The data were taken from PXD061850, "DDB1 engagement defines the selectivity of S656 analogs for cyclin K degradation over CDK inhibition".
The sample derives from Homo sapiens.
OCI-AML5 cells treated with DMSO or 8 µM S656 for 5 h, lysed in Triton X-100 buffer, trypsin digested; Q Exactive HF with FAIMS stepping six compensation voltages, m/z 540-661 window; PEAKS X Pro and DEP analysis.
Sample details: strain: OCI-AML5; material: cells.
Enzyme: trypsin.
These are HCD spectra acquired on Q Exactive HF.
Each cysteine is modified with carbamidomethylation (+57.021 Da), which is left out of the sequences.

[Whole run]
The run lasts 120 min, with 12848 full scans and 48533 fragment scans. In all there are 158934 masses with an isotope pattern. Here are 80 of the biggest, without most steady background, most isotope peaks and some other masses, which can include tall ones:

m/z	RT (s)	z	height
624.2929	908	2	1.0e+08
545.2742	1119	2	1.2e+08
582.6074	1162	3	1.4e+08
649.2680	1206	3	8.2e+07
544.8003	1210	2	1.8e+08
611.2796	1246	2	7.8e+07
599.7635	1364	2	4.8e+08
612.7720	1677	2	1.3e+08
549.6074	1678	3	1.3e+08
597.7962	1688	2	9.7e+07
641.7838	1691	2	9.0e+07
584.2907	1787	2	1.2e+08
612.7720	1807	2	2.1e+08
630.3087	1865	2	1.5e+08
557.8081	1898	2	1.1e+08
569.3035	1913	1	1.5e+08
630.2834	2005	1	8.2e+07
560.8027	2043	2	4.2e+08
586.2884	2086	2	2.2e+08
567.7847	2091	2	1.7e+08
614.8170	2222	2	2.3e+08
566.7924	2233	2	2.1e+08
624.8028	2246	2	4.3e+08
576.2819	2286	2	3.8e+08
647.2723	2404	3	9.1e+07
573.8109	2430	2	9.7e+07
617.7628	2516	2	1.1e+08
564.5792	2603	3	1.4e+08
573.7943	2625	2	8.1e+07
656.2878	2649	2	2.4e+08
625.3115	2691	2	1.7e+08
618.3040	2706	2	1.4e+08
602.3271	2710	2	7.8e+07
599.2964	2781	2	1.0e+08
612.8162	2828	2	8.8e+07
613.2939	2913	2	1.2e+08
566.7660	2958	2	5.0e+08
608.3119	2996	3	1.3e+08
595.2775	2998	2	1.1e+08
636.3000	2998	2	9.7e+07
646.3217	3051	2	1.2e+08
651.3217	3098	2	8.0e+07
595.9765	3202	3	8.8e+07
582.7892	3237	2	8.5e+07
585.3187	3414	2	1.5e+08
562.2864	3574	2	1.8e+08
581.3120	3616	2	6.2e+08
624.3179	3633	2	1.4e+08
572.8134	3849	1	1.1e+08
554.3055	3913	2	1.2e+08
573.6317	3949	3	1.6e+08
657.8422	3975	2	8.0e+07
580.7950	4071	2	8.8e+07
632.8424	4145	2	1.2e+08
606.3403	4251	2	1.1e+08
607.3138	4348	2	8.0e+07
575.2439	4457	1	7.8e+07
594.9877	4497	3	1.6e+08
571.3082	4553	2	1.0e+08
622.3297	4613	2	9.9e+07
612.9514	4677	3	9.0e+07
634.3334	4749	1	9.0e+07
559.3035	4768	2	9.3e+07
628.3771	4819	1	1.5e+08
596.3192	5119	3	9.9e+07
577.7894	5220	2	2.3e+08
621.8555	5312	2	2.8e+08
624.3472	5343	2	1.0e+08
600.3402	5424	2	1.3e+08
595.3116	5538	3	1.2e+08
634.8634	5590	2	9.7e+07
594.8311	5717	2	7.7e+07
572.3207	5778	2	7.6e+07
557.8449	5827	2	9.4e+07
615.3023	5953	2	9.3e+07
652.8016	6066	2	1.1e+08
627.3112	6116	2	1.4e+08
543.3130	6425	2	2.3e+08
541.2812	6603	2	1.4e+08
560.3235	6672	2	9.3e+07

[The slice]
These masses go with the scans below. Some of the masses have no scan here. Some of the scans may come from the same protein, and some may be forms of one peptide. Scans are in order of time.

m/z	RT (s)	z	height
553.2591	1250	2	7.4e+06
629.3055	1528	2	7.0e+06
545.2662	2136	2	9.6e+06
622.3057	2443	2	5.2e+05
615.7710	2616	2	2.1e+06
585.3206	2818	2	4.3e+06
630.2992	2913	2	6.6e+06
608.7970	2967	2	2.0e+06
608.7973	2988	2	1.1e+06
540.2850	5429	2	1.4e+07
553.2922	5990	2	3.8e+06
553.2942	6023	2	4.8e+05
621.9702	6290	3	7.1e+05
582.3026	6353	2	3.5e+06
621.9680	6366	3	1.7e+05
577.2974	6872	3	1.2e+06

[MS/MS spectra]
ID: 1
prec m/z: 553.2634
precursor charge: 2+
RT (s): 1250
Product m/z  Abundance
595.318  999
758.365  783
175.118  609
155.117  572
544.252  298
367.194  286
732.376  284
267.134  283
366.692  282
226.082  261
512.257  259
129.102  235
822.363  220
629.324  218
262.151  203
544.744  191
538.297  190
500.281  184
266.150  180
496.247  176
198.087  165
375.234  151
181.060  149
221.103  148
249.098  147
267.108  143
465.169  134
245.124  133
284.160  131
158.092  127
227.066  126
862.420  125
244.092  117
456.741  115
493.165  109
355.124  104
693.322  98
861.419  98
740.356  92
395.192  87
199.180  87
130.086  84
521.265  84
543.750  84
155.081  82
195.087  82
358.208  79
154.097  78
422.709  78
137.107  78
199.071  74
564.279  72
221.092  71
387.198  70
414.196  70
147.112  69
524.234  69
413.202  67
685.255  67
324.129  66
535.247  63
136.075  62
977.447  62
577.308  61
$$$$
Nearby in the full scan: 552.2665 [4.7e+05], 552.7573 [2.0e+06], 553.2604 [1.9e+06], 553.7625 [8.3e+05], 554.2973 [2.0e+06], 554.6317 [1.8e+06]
Fragment matches:
175.12 → y1 +R
262.15 → y2 +S
375.23 → y3 +I
538.30 → y4 +Y
595.32 → y5 +G
732.38 → y6 +H
366.69 → y6^2
861.42 → y7 +E
244.09 → b2 +QD
158.09 → y1-17
245.12 → y2-17
358.21 → y3-17
521.27 → y4-17
577.31 → y5-18
226.08 → b2-18
227.07 → b2-17
355.12 → b3-18
493.17 → b4-17
543.75 → precursor-18^2
195.09 → internal HG
221.09 → internal GY
249.10 → internal EH-18
267.11 → internal EH
324.13 → internal EHG
136.08 → imm(Y)
367.19 → y6^2 isotope
544.25 → precursor-18^2 isotope
862.42 → y7 isotope
Shortlist:
* QDEHGYISR selected as M+1, 90%
Protein: Heat shock protein beta-1 (HSPB1, P04792)

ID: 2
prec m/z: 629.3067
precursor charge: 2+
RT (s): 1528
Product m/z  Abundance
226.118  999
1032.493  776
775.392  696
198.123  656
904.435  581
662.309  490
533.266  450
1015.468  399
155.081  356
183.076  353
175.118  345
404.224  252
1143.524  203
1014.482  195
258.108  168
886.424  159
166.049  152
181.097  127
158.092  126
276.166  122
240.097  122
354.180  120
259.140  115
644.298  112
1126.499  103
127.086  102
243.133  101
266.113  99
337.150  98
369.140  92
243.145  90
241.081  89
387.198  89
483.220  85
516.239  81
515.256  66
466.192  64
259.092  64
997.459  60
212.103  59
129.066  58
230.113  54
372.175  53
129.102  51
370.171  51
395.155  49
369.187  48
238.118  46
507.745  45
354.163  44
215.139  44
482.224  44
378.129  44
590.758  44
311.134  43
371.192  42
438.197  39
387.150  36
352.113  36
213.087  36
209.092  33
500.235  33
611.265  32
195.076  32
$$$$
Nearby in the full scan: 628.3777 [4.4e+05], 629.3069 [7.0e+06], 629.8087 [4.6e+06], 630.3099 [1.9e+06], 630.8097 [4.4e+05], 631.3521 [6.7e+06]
Fragment matches:
175.12 → y1 +R
276.17 → y2 +T
404.22 → y3 +Q
533.27 → y4 +E
662.31 → y5 +E
775.39 → y6 +L
904.44 → y7 +E
1032.49 → y8 +Q
226.12 → b2 +(+26)-AQ
354.18 → b3 +Q
483.22 → b4 +E
158.09 → y1-17
259.14 → y2-17
387.20 → y3-17
515.26 → y4-18
516.24 → y4-17
644.30 → y5-18
886.42 → y7-18
1014.48 → y8-18
1015.47 → y8-17
507.75 → y8-18^2
1143.52 → y9-17
209.09 → b2-17
337.15 → b3-17
466.19 → b4-17
198.12 → a2
212.10 → internal QT-18
215.14 → internal EL-28
230.11 → internal QT
240.10 → internal QE-18
241.08 → internal EE-18
243.13 → internal EL
258.11 → internal QE
259.09 → internal EE
354.16 → internal ELE-18
369.14 → internal EEQ-18
371.19 → internal QEL
372.18 → internal ELE
387.15 → internal EEQ
500.24 → internal QELE
Shortlist:
* (+26)-AQQELEEQTR, 85%
* another sequence or form, 15%
Protein: Moesin (MSN, P26038)

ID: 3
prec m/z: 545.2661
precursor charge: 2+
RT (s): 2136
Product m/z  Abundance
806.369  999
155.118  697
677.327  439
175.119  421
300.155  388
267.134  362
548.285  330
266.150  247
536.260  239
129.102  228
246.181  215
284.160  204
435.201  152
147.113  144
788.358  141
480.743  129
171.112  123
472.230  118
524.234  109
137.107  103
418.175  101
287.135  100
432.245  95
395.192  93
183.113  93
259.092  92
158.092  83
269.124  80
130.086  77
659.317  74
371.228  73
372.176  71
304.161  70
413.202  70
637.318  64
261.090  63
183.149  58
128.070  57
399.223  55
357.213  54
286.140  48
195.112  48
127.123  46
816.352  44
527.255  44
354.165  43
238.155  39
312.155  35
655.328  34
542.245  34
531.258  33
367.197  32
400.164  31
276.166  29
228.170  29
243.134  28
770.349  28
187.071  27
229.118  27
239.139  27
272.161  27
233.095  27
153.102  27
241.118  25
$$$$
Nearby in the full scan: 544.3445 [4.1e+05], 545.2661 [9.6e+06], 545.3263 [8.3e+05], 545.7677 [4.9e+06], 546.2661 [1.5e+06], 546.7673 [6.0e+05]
Fragment matches:
175.12 → y1 +R
304.16 → y2 +E
435.20 → y3 +M
548.29 → y4 +L
677.33 → y5 +E
806.37 → y6 +E
284.16 → b2 +(+26)-EK
413.20 → b3 +E
542.25 → b4 +E
655.33 → b5 +L
158.09 → y1-17
287.14 → y2-17
418.18 → y3-17
531.26 → y4-17
659.32 → y5-18
788.36 → y6-18
266.15 → b2-18
267.13 → b2-17
395.19 → b3-18
524.23 → b4-18
637.32 → b5-18
128.07 → a1
536.26 → precursor-18^2
233.10 → internal ME-28
243.13 → internal EL
259.09 → internal EE
261.09 → internal ME
354.17 → internal EEL-18
372.18 → internal EEL
Shortlist:
* (+26)-EKEELMER, 65%
* another sequence or form, 35%
Protein: Moesin (MSN, P26038) (or a close relative), if the peptide is right

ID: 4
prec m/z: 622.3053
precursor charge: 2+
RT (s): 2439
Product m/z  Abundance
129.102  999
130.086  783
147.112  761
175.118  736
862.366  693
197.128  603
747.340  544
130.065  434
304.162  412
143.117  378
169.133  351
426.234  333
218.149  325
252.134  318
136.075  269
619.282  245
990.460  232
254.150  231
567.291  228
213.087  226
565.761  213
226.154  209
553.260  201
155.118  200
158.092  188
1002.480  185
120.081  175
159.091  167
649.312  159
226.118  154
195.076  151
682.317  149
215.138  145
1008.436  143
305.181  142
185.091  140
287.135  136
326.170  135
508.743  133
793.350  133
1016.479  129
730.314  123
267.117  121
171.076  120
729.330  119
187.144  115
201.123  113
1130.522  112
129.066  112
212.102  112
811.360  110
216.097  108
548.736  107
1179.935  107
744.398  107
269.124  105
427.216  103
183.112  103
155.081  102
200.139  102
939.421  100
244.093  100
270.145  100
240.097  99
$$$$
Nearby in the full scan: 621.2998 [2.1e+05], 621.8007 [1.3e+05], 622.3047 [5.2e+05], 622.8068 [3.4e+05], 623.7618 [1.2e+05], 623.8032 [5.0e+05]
Fragment matches: -
Shortlist: unassigned

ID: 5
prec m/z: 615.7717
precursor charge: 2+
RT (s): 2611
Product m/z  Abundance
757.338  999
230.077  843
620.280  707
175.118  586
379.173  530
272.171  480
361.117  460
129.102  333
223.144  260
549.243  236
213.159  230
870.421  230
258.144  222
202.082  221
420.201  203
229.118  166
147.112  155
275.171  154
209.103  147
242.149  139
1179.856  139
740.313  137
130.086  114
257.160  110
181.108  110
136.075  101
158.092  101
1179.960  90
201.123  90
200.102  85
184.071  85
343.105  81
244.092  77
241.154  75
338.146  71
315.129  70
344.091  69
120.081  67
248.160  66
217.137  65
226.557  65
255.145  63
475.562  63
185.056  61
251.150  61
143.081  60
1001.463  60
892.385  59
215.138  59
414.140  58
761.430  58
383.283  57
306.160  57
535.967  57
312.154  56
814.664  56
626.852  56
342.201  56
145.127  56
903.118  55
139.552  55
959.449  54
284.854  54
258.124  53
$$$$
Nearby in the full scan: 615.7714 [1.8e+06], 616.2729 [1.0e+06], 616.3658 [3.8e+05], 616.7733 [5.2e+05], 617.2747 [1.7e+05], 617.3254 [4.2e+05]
Fragment matches:
175.12 → y1 +R
306.16 → y2 +M
420.20 → y3 +N
549.24 → y4 +E
620.28 → y5 +A
757.34 → y6 +H
379.17 → y6^2
870.42 → y7 +I
1001.46 → y8 +M
230.08 → b2 +ND
361.12 → b3 +M
158.09 → y1-17
740.31 → y6-17
343.11 → b3-18
344.09 → b3-17
202.08 → a2
181.11 → internal HA-28
209.10 → internal HA
244.09 → internal EN
251.15 → internal IH
315.13 → internal AEN
338.15 → internal HAE
Shortlist:
* NDMIHAENMR, 99%
Protein: Moesin (MSN, P26038)

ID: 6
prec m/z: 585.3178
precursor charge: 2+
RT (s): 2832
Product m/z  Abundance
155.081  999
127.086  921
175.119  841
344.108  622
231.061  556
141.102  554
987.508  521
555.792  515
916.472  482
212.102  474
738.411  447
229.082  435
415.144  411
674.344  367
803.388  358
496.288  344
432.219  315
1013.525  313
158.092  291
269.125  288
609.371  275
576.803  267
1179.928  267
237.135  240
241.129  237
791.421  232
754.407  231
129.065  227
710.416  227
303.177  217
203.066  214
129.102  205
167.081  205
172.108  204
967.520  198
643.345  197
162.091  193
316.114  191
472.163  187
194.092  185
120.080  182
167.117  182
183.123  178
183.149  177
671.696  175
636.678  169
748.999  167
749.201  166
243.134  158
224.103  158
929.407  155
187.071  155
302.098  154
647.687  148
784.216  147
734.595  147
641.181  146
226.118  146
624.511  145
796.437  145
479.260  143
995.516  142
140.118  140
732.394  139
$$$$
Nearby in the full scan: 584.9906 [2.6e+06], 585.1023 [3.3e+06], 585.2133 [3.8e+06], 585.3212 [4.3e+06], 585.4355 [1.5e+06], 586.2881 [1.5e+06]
Fragment matches:
175.12 → y1 +R
432.22 → y3 +QE
674.34 → y5 +LE
803.39 → y6 +E
916.47 → y7 +L
987.51 → y8 +A
183.12 → b1 +(+26)-R
496.29 → b4 +ALE
609.37 → b5 +L
738.41 → b6 +E
995.52 → b8 +QE
158.09 → y1-17
237.14 → b2-17
479.26 → b4-17
710.42 → a6
967.52 → a8
576.80 → precursor-17^2
Shortlist:
* (+26)-RALELEQER, 90%
Protein: Moesin (MSN, P26038)

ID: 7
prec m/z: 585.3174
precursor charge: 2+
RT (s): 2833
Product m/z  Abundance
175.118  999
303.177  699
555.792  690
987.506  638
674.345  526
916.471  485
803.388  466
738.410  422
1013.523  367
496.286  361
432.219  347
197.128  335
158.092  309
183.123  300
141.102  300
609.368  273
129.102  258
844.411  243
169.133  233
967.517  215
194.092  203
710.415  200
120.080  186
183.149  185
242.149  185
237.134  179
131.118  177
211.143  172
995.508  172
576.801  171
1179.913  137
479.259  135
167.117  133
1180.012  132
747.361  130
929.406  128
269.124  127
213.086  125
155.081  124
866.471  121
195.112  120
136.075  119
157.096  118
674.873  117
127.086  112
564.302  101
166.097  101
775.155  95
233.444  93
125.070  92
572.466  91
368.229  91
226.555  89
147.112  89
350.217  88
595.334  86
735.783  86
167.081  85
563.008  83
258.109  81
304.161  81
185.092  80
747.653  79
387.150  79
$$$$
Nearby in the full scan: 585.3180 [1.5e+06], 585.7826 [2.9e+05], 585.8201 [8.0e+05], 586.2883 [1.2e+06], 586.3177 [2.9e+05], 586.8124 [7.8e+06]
The same precursor as scan 6 and at about the same time. The peaks in common include scan 6's b6, b8, y1, y3, y5, y6, y7 and y8.
Fragment matches:
175.12 → y1 +R
304.16 → y2 +E
432.22 → y3 +Q
674.35 → y5 +LE
803.39 → y6 +E
916.47 → y7 +L
987.51 → y8 +A
183.12 → b1 +(+26)-R
496.29 → b4 +ALE
609.37 → b5 +L
738.41 → b6 +E
866.47 → b7 +Q
995.51 → b8 +E
158.09 → y1-17
237.13 → b2-17
350.22 → b3-17
479.26 → b4-17
710.42 → a6
967.52 → a8
576.80 → precursor-17^2
258.11 → internal EQ
387.15 → internal EQE
Shortlist:
* (+26)-RALELEQER, 90%
Protein: Moesin (MSN, P26038)

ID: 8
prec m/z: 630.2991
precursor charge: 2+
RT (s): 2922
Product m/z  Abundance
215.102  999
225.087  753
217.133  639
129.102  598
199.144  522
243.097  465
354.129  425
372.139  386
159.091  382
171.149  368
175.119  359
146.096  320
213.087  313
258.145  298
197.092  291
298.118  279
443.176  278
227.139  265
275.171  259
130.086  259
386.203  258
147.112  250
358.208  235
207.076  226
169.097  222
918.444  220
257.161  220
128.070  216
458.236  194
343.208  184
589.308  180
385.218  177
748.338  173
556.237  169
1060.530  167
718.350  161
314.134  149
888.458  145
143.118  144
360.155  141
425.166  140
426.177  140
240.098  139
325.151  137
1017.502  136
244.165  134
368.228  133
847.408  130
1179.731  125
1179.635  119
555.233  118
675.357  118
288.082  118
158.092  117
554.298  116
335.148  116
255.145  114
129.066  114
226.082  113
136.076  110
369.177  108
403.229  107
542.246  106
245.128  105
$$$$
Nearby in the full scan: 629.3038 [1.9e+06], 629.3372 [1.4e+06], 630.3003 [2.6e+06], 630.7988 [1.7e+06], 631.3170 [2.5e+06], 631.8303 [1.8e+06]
Fragment matches:
147.11 → y1 +K
275.17 → y2 +Q
403.23 → y3 +Q
589.31 → y4 +W
718.35 → y5 +E
888.46 → y7 +AV
1017.50 → y8 +E
243.10 → b2 +(+26)-ES
372.14 → b3 +E
443.18 → b4 +A
542.25 → b5 +V
129.10 → y1-18
130.09 → y1-17
257.16 → y2-18
258.15 → y2-17
385.22 → y3-18
386.20 → y3-17
225.09 → b2-18
354.13 → b3-18
425.17 → b4-18
128.07 → a1
215.10 → a2
159.09 → imm(W)
Shortlist:
* (+26)-ESEAVEWQQK, 90%
Protein: Moesin (MSN, P26038)

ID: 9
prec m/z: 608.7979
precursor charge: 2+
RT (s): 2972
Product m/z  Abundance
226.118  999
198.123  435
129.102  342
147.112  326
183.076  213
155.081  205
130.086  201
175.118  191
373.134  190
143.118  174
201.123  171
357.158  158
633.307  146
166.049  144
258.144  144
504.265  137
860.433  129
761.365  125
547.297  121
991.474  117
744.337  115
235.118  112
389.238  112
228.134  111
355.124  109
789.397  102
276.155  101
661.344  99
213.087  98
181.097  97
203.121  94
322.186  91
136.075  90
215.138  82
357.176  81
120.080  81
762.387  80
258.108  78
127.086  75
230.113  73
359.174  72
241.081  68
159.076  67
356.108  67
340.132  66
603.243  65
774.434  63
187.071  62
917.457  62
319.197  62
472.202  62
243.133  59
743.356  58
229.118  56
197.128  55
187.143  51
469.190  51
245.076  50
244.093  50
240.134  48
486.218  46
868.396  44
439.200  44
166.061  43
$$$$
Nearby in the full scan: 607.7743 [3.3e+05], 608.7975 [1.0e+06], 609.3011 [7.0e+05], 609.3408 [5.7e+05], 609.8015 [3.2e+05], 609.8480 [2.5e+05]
Fragment matches:
147.11 → y1 +K
276.16 → y2 +E
389.24 → y3 +L
504.27 → y4 +D
633.31 → y5 +E
761.37 → y6 +Q
860.43 → y7 +V
991.47 → y8 +M
226.12 → b2 +(+26)-AQ
357.16 → b3 +M
129.10 → y1-18
130.09 → y1-17
258.14 → y2-18
743.36 → y6-18
744.34 → y6-17
340.13 → b3-17
439.20 → b4-17
198.12 → a2
201.12 → internal DL-28
215.14 → internal LE-28
228.13 → internal VQ
229.12 → internal DL
230.11 → internal QE-28
243.13 → internal LE
245.08 → internal ED
258.11 → internal QE
355.12 → internal QED-18
357.18 → internal VQE
359.17 → internal QMV
373.13 → internal QED
472.20 → internal VQED
486.22 → internal QEDL
Shortlist:
* (+26)-AQMVQEDLEK, 85%
* another sequence or form, 15%
Protein: Moesin (MSN, P26038)

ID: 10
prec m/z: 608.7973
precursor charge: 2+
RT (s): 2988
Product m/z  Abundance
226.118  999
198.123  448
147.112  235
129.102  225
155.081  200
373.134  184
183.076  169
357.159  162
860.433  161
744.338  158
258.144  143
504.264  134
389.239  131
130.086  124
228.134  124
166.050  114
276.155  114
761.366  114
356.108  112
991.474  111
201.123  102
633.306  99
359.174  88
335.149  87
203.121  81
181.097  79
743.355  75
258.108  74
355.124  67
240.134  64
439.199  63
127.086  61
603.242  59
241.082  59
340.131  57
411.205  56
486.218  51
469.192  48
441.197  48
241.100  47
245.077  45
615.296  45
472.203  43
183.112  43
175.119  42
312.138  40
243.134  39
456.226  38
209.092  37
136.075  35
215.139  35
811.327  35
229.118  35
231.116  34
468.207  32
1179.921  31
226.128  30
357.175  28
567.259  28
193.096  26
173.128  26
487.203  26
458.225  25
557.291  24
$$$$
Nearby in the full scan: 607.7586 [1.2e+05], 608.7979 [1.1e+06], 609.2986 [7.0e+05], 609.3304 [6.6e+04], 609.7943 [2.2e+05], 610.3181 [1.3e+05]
Same precursor as scan 9 and at about the same time. Recurring here: scan 9's y1, y2, y3, y4, y5, y6, y7 and y8.
Fragment matches:
147.11 → y1 +K
276.16 → y2 +E
389.24 → y3 +L
504.26 → y4 +D
633.31 → y5 +E
761.37 → y6 +Q
860.43 → y7 +V
991.47 → y8 +M
226.12 → b2 +(+26)-AQ
357.16 → b3 +M
456.23 → b4 +V
129.10 → y1-18
130.09 → y1-17
258.14 → y2-18
615.30 → y5-18
743.36 → y6-18
744.34 → y6-17
209.09 → b2-17
340.13 → b3-17
439.20 → b4-17
567.26 → b5-17
811.33 → b7-17
198.12 → a2
201.12 → internal DL-28
203.12 → internal MV-28
215.14 → internal LE-28
228.13 → internal VQ
229.12 → internal DL
231.12 → internal MV
243.13 → internal LE
245.08 → internal ED
258.11 → internal QE
355.12 → internal QED-18
357.18 → internal VQE
359.17 → internal QMV
373.13 → internal QED
472.20 → internal VQED
486.22 → internal QEDL
487.20 → internal EDLE
Shortlist:
* (+26)-AQMVQEDLEK, 80%
* another sequence or form, 20%
Protein: Moesin (MSN, P26038), if the peptide is right

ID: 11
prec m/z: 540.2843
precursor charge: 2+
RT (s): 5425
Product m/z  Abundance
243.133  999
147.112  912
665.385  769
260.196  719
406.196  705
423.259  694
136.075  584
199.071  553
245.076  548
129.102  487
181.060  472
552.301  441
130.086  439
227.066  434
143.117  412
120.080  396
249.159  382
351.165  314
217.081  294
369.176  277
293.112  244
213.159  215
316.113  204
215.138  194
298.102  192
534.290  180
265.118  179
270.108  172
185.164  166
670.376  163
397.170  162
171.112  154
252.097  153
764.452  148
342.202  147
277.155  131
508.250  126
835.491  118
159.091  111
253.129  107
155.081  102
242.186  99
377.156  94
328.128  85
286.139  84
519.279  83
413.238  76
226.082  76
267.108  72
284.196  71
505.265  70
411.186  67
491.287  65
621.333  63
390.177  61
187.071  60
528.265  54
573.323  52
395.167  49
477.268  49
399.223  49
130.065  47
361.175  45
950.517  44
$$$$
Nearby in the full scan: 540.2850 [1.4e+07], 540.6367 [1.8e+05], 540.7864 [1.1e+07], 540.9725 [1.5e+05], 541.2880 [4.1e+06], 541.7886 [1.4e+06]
Fragment matches:
147.11 → y1 +K
260.20 → y2 +L
423.26 → y3 +Y
552.30 → y4 +E
665.39 → y5 +L
764.45 → y6 +V
835.49 → y7 +A
950.52 → y8 +D
245.08 → b2 +ED
316.11 → b3 +A
528.27 → b5 +VL
129.10 → y1-18
130.09 → y1-17
242.19 → y2-18
534.29 → y4-18
227.07 → b2-18
298.10 → b3-18
397.17 → b4-18
217.08 → a2
143.12 → internal AV-28
171.11 → internal AV
185.16 → internal VL-28
187.07 → internal DA
213.16 → internal VL
215.14 → internal LE-28
243.13 → internal LE
249.16 → internal YL-28
265.12 → internal EY-28
277.16 → internal YL
284.20 → internal AVL
286.14 → internal DAV
293.11 → internal EY
342.20 → internal VLE
399.22 → internal DAVL
406.20 → internal LEY
413.24 → internal AVLE
505.27 → internal VLEY
519.28 → internal LEYL
136.08 → imm(Y)
Shortlist:
* EDAVLEYLK, 99%
Protein: Moesin (MSN, P26038)

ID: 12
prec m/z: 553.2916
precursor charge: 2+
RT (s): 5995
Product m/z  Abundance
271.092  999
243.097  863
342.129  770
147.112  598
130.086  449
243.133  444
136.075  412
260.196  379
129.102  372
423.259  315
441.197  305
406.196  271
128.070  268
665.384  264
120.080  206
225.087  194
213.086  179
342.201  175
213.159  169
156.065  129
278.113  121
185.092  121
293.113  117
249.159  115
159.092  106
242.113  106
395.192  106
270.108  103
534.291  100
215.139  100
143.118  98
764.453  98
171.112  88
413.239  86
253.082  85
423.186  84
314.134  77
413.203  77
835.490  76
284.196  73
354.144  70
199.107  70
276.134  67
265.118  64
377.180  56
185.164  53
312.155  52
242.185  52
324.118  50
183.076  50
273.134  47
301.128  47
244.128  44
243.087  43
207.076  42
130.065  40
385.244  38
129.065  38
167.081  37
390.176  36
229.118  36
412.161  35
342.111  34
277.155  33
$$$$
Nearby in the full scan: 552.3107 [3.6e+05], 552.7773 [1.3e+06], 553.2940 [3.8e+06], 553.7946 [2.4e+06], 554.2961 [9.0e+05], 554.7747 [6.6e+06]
Compared with scan 11, this peptide measures about 26.01 Da heavier. Recurring here: scan 11's y1, y2, y3, y5, y6 and y7. Shifted by that mass: that scan's b2 to 271.09, b3 to 342.13.
Fragment matches:
147.11 → y1 +K
260.20 → y2 +L
423.26 → y3 +Y
665.38 → y5 +LE
764.45 → y6 +V
835.49 → y7 +A
156.07 → b1 +(+26)-E
271.09 → b2 +D
342.13 → b3 +A
441.20 → b4 +V
129.10 → y1-18
130.09 → y1-17
242.19 → y2-18
534.29 → y4-18
253.08 → b2-18
324.12 → b3-18
423.19 → b4-18
128.07 → a1
243.10 → a2
314.13 → a3
413.20 → a4
143.12 → internal AV-28
171.11 → internal AV
185.16 → internal VL-28
213.16 → internal VL
215.14 → internal LE-28
243.13 → internal LE
249.16 → internal YL-28
265.12 → internal EY-28
277.16 → internal YL
284.20 → internal AVL
293.11 → internal EY
342.20 → internal VLE
406.20 → internal LEY
413.24 → internal AVLE
136.08 → imm(Y)
Shortlist:
* (+26)-EDAVLEYLK, 90%
Protein: Moesin (MSN, P26038)

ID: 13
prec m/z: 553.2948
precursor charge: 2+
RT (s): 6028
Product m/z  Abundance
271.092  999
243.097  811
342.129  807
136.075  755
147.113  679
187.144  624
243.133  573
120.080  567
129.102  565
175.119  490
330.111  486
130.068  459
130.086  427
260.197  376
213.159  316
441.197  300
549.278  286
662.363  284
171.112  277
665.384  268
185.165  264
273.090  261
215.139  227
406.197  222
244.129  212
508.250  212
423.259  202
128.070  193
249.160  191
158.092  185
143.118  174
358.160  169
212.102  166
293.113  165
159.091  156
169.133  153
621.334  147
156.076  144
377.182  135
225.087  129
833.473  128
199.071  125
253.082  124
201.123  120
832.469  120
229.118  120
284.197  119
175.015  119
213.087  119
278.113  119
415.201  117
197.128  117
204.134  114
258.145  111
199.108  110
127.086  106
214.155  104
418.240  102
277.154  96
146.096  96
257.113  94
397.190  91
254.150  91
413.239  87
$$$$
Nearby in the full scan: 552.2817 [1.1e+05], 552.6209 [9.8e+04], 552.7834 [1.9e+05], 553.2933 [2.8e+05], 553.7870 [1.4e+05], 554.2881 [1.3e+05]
Same precursor as scan 12. The peaks in common include scan 12's b2, b3, b4, y1, y2, y3 and y5.
Fragment matches:
147.11 → y1 +K
260.20 → y2 +L
423.26 → y3 +Y
665.38 → y5 +LE
271.09 → b2 +(+26)-ED
342.13 → b3 +A
441.20 → b4 +V
129.10 → y1-18
130.09 → y1-17
253.08 → b2-18
128.07 → a1
243.10 → a2
284.20 → internal AVL
406.20 → internal LEY
413.24 → internal AVLE
136.08 → imm(Y)
Shortlist:
* (+26)-EDAVLEYLK, 90%
Protein: Moesin (MSN, P26038)

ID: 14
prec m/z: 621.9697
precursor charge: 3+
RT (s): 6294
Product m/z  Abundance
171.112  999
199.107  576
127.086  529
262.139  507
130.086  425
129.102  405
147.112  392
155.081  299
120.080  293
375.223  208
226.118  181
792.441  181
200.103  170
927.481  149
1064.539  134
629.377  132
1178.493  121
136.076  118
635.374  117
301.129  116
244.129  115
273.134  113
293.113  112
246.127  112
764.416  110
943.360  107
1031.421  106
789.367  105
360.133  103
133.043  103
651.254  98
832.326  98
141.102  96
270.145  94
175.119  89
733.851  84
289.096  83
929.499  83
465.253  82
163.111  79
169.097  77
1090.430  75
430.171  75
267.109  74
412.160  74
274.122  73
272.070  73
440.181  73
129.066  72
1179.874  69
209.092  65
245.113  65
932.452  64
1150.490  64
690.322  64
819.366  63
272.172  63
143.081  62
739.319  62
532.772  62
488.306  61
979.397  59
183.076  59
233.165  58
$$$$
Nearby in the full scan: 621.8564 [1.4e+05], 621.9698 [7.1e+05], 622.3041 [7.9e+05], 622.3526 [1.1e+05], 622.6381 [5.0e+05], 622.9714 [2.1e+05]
Fragment matches:
147.11 → y1 +K
262.14 → y2 +D
375.22 → y3 +L
488.31 → y4 +L
635.37 → y5 +F
764.42 → y6 +E
927.48 → y7 +Y
1064.54 → y8 +H
532.77 → y8^2
733.85 → y11^2 +CLE
199.11 → b2 +(+26)-TA
270.15 → b3 +A
129.10 → y1-18
130.09 → y1-17
244.13 → y2-18
245.11 → y2-17
789.37 → y12-17^2
171.11 → a2
932.45 → precursor^2
143.08 → internal AA
200.10 → internal AQ
246.13 → internal CL-28
267.11 → internal EH
273.13 → internal HY-28
274.12 → internal CL
289.10 → internal QC
293.11 → internal YE
301.13 → internal HY
360.13 → internal AQC
412.16 → internal EHY-18
430.17 → internal EHY
440.18 → internal YEF
120.08 → imm(F)
133.04 → imm(C(cam))
136.08 → imm(Y)
Shortlist:
* (+26)-TAAQCLEHYEFLLDK, 85%
* another sequence or form, 15%
Protein: Cell division cycle 5-like protein (CDC5L, Q99459)

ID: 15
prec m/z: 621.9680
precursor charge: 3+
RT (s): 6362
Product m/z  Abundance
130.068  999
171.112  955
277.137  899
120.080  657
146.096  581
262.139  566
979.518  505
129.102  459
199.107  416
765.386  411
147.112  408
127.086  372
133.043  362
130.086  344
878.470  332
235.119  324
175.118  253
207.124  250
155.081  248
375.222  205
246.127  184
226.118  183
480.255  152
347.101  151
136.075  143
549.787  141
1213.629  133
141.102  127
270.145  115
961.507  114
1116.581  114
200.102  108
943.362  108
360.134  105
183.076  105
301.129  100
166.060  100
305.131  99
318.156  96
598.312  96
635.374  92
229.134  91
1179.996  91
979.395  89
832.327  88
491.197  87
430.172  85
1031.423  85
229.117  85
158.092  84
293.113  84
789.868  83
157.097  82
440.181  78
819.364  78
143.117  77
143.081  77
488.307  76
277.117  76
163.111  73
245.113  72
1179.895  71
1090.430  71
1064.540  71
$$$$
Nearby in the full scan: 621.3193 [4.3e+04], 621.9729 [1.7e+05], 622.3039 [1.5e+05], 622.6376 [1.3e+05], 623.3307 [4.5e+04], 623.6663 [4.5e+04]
The same precursor as scan 14. Shared peaks include that scan's b2, b3, y1, y2, y3, y4, y5 and y8.
Fragment matches:
147.11 → y1 +K
262.14 → y2 +D
375.22 → y3 +L
488.31 → y4 +L
635.37 → y5 +F
1064.54 → y8 +HYE
199.11 → b2 +(+26)-TA
270.15 → b3 +A
129.10 → y1-18
130.09 → y1-17
245.11 → y2-17
171.11 → a2
360.13 → internal AQC
430.17 → internal EHY
440.18 → internal YEF
120.08 → imm(F)
133.04 → imm(C(cam))
136.08 → imm(Y)
Shortlist:
* (+26)-TAAQCLEHYEFLLDK, 85%
* another sequence or form, 15%
Protein: Cell division cycle 5-like protein (CDC5L, Q99459)

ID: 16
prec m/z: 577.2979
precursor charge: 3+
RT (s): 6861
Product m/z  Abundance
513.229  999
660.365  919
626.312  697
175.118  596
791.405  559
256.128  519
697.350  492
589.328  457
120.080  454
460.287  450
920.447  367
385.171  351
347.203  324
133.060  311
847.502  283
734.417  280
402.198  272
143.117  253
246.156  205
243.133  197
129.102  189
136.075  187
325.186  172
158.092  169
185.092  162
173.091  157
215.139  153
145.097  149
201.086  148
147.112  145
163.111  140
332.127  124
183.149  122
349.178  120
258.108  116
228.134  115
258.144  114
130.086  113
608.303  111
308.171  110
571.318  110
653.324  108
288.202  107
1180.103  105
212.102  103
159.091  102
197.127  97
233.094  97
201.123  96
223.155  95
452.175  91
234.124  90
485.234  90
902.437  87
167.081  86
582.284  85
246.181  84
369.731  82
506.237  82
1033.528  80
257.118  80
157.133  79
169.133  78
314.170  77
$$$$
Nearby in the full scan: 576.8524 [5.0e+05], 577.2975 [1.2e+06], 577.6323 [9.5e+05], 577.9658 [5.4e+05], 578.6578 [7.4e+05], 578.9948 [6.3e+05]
Fragment matches:
175.12 → y1 +R
246.16 → y2 +A
347.20 → y3 +T
460.29 → y4 +L
589.33 → y5 +E
660.37 → y6 +A
791.41 → y7 +M
920.45 → y8 +E
1033.53 → y9 +L
256.13 → b2 +(+26)-TQ
385.17 → b3 +E
513.23 → b4 +Q
626.31 → b5 +L
697.35 → b6 +A
158.09 → y1-17
571.32 → y5-18
902.44 → y8-18
608.30 → b5-18
228.13 → a2
485.23 → a4
145.10 → internal TA-28
173.09 → internal TA
197.13 → internal LT-18
201.09 → internal AE
215.14 → internal LT
243.13 → internal LE
258.11 → internal QE
314.17 → internal ALE
332.13 → internal EMA
Shortlist:
* (+26)-TQEQLALEMAELTAR, 90%
Protein: Moesin (MSN, P26038)

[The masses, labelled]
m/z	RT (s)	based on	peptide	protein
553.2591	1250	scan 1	QDEHGYISR selected as M+1	HSPB1
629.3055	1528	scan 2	(+26)-AQQELEEQTR	MSN
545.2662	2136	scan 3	(+26)-EKEELMER (uncertain)	MSN (or a close relative), if the peptide is right
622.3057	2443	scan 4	unknown	-
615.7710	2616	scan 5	NDMIHAENMR	MSN
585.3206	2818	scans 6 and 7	(+26)-RALELEQER	MSN
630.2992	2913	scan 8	(+26)-ESEAVEWQQK	MSN
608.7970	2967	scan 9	(+26)-AQMVQEDLEK	MSN
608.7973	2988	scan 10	(+26)-AQMVQEDLEK (uncertain)	MSN, if the peptide is right
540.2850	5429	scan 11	EDAVLEYLK	MSN
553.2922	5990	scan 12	(+26)-EDAVLEYLK	MSN
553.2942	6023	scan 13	(+26)-EDAVLEYLK	MSN
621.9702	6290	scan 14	(+26)-TAAQCLEHYEFLLDK	CDC5L
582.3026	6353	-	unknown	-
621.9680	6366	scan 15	(+26)-TAAQCLEHYEFLLDK	CDC5L
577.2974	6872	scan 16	(+26)-TQEQLALEMAELTAR	MSN

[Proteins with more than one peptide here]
- Scans 2, 5, 6, 7, 8, 9, 11, 12, 13 and 16: 7 peptides of Moesin (MSN, P26038). These scans cover residues 185-193, 361-379, 413-427, 439-458 and 541-550 of its 577 residues. Scans 3 and 10 may belong here too.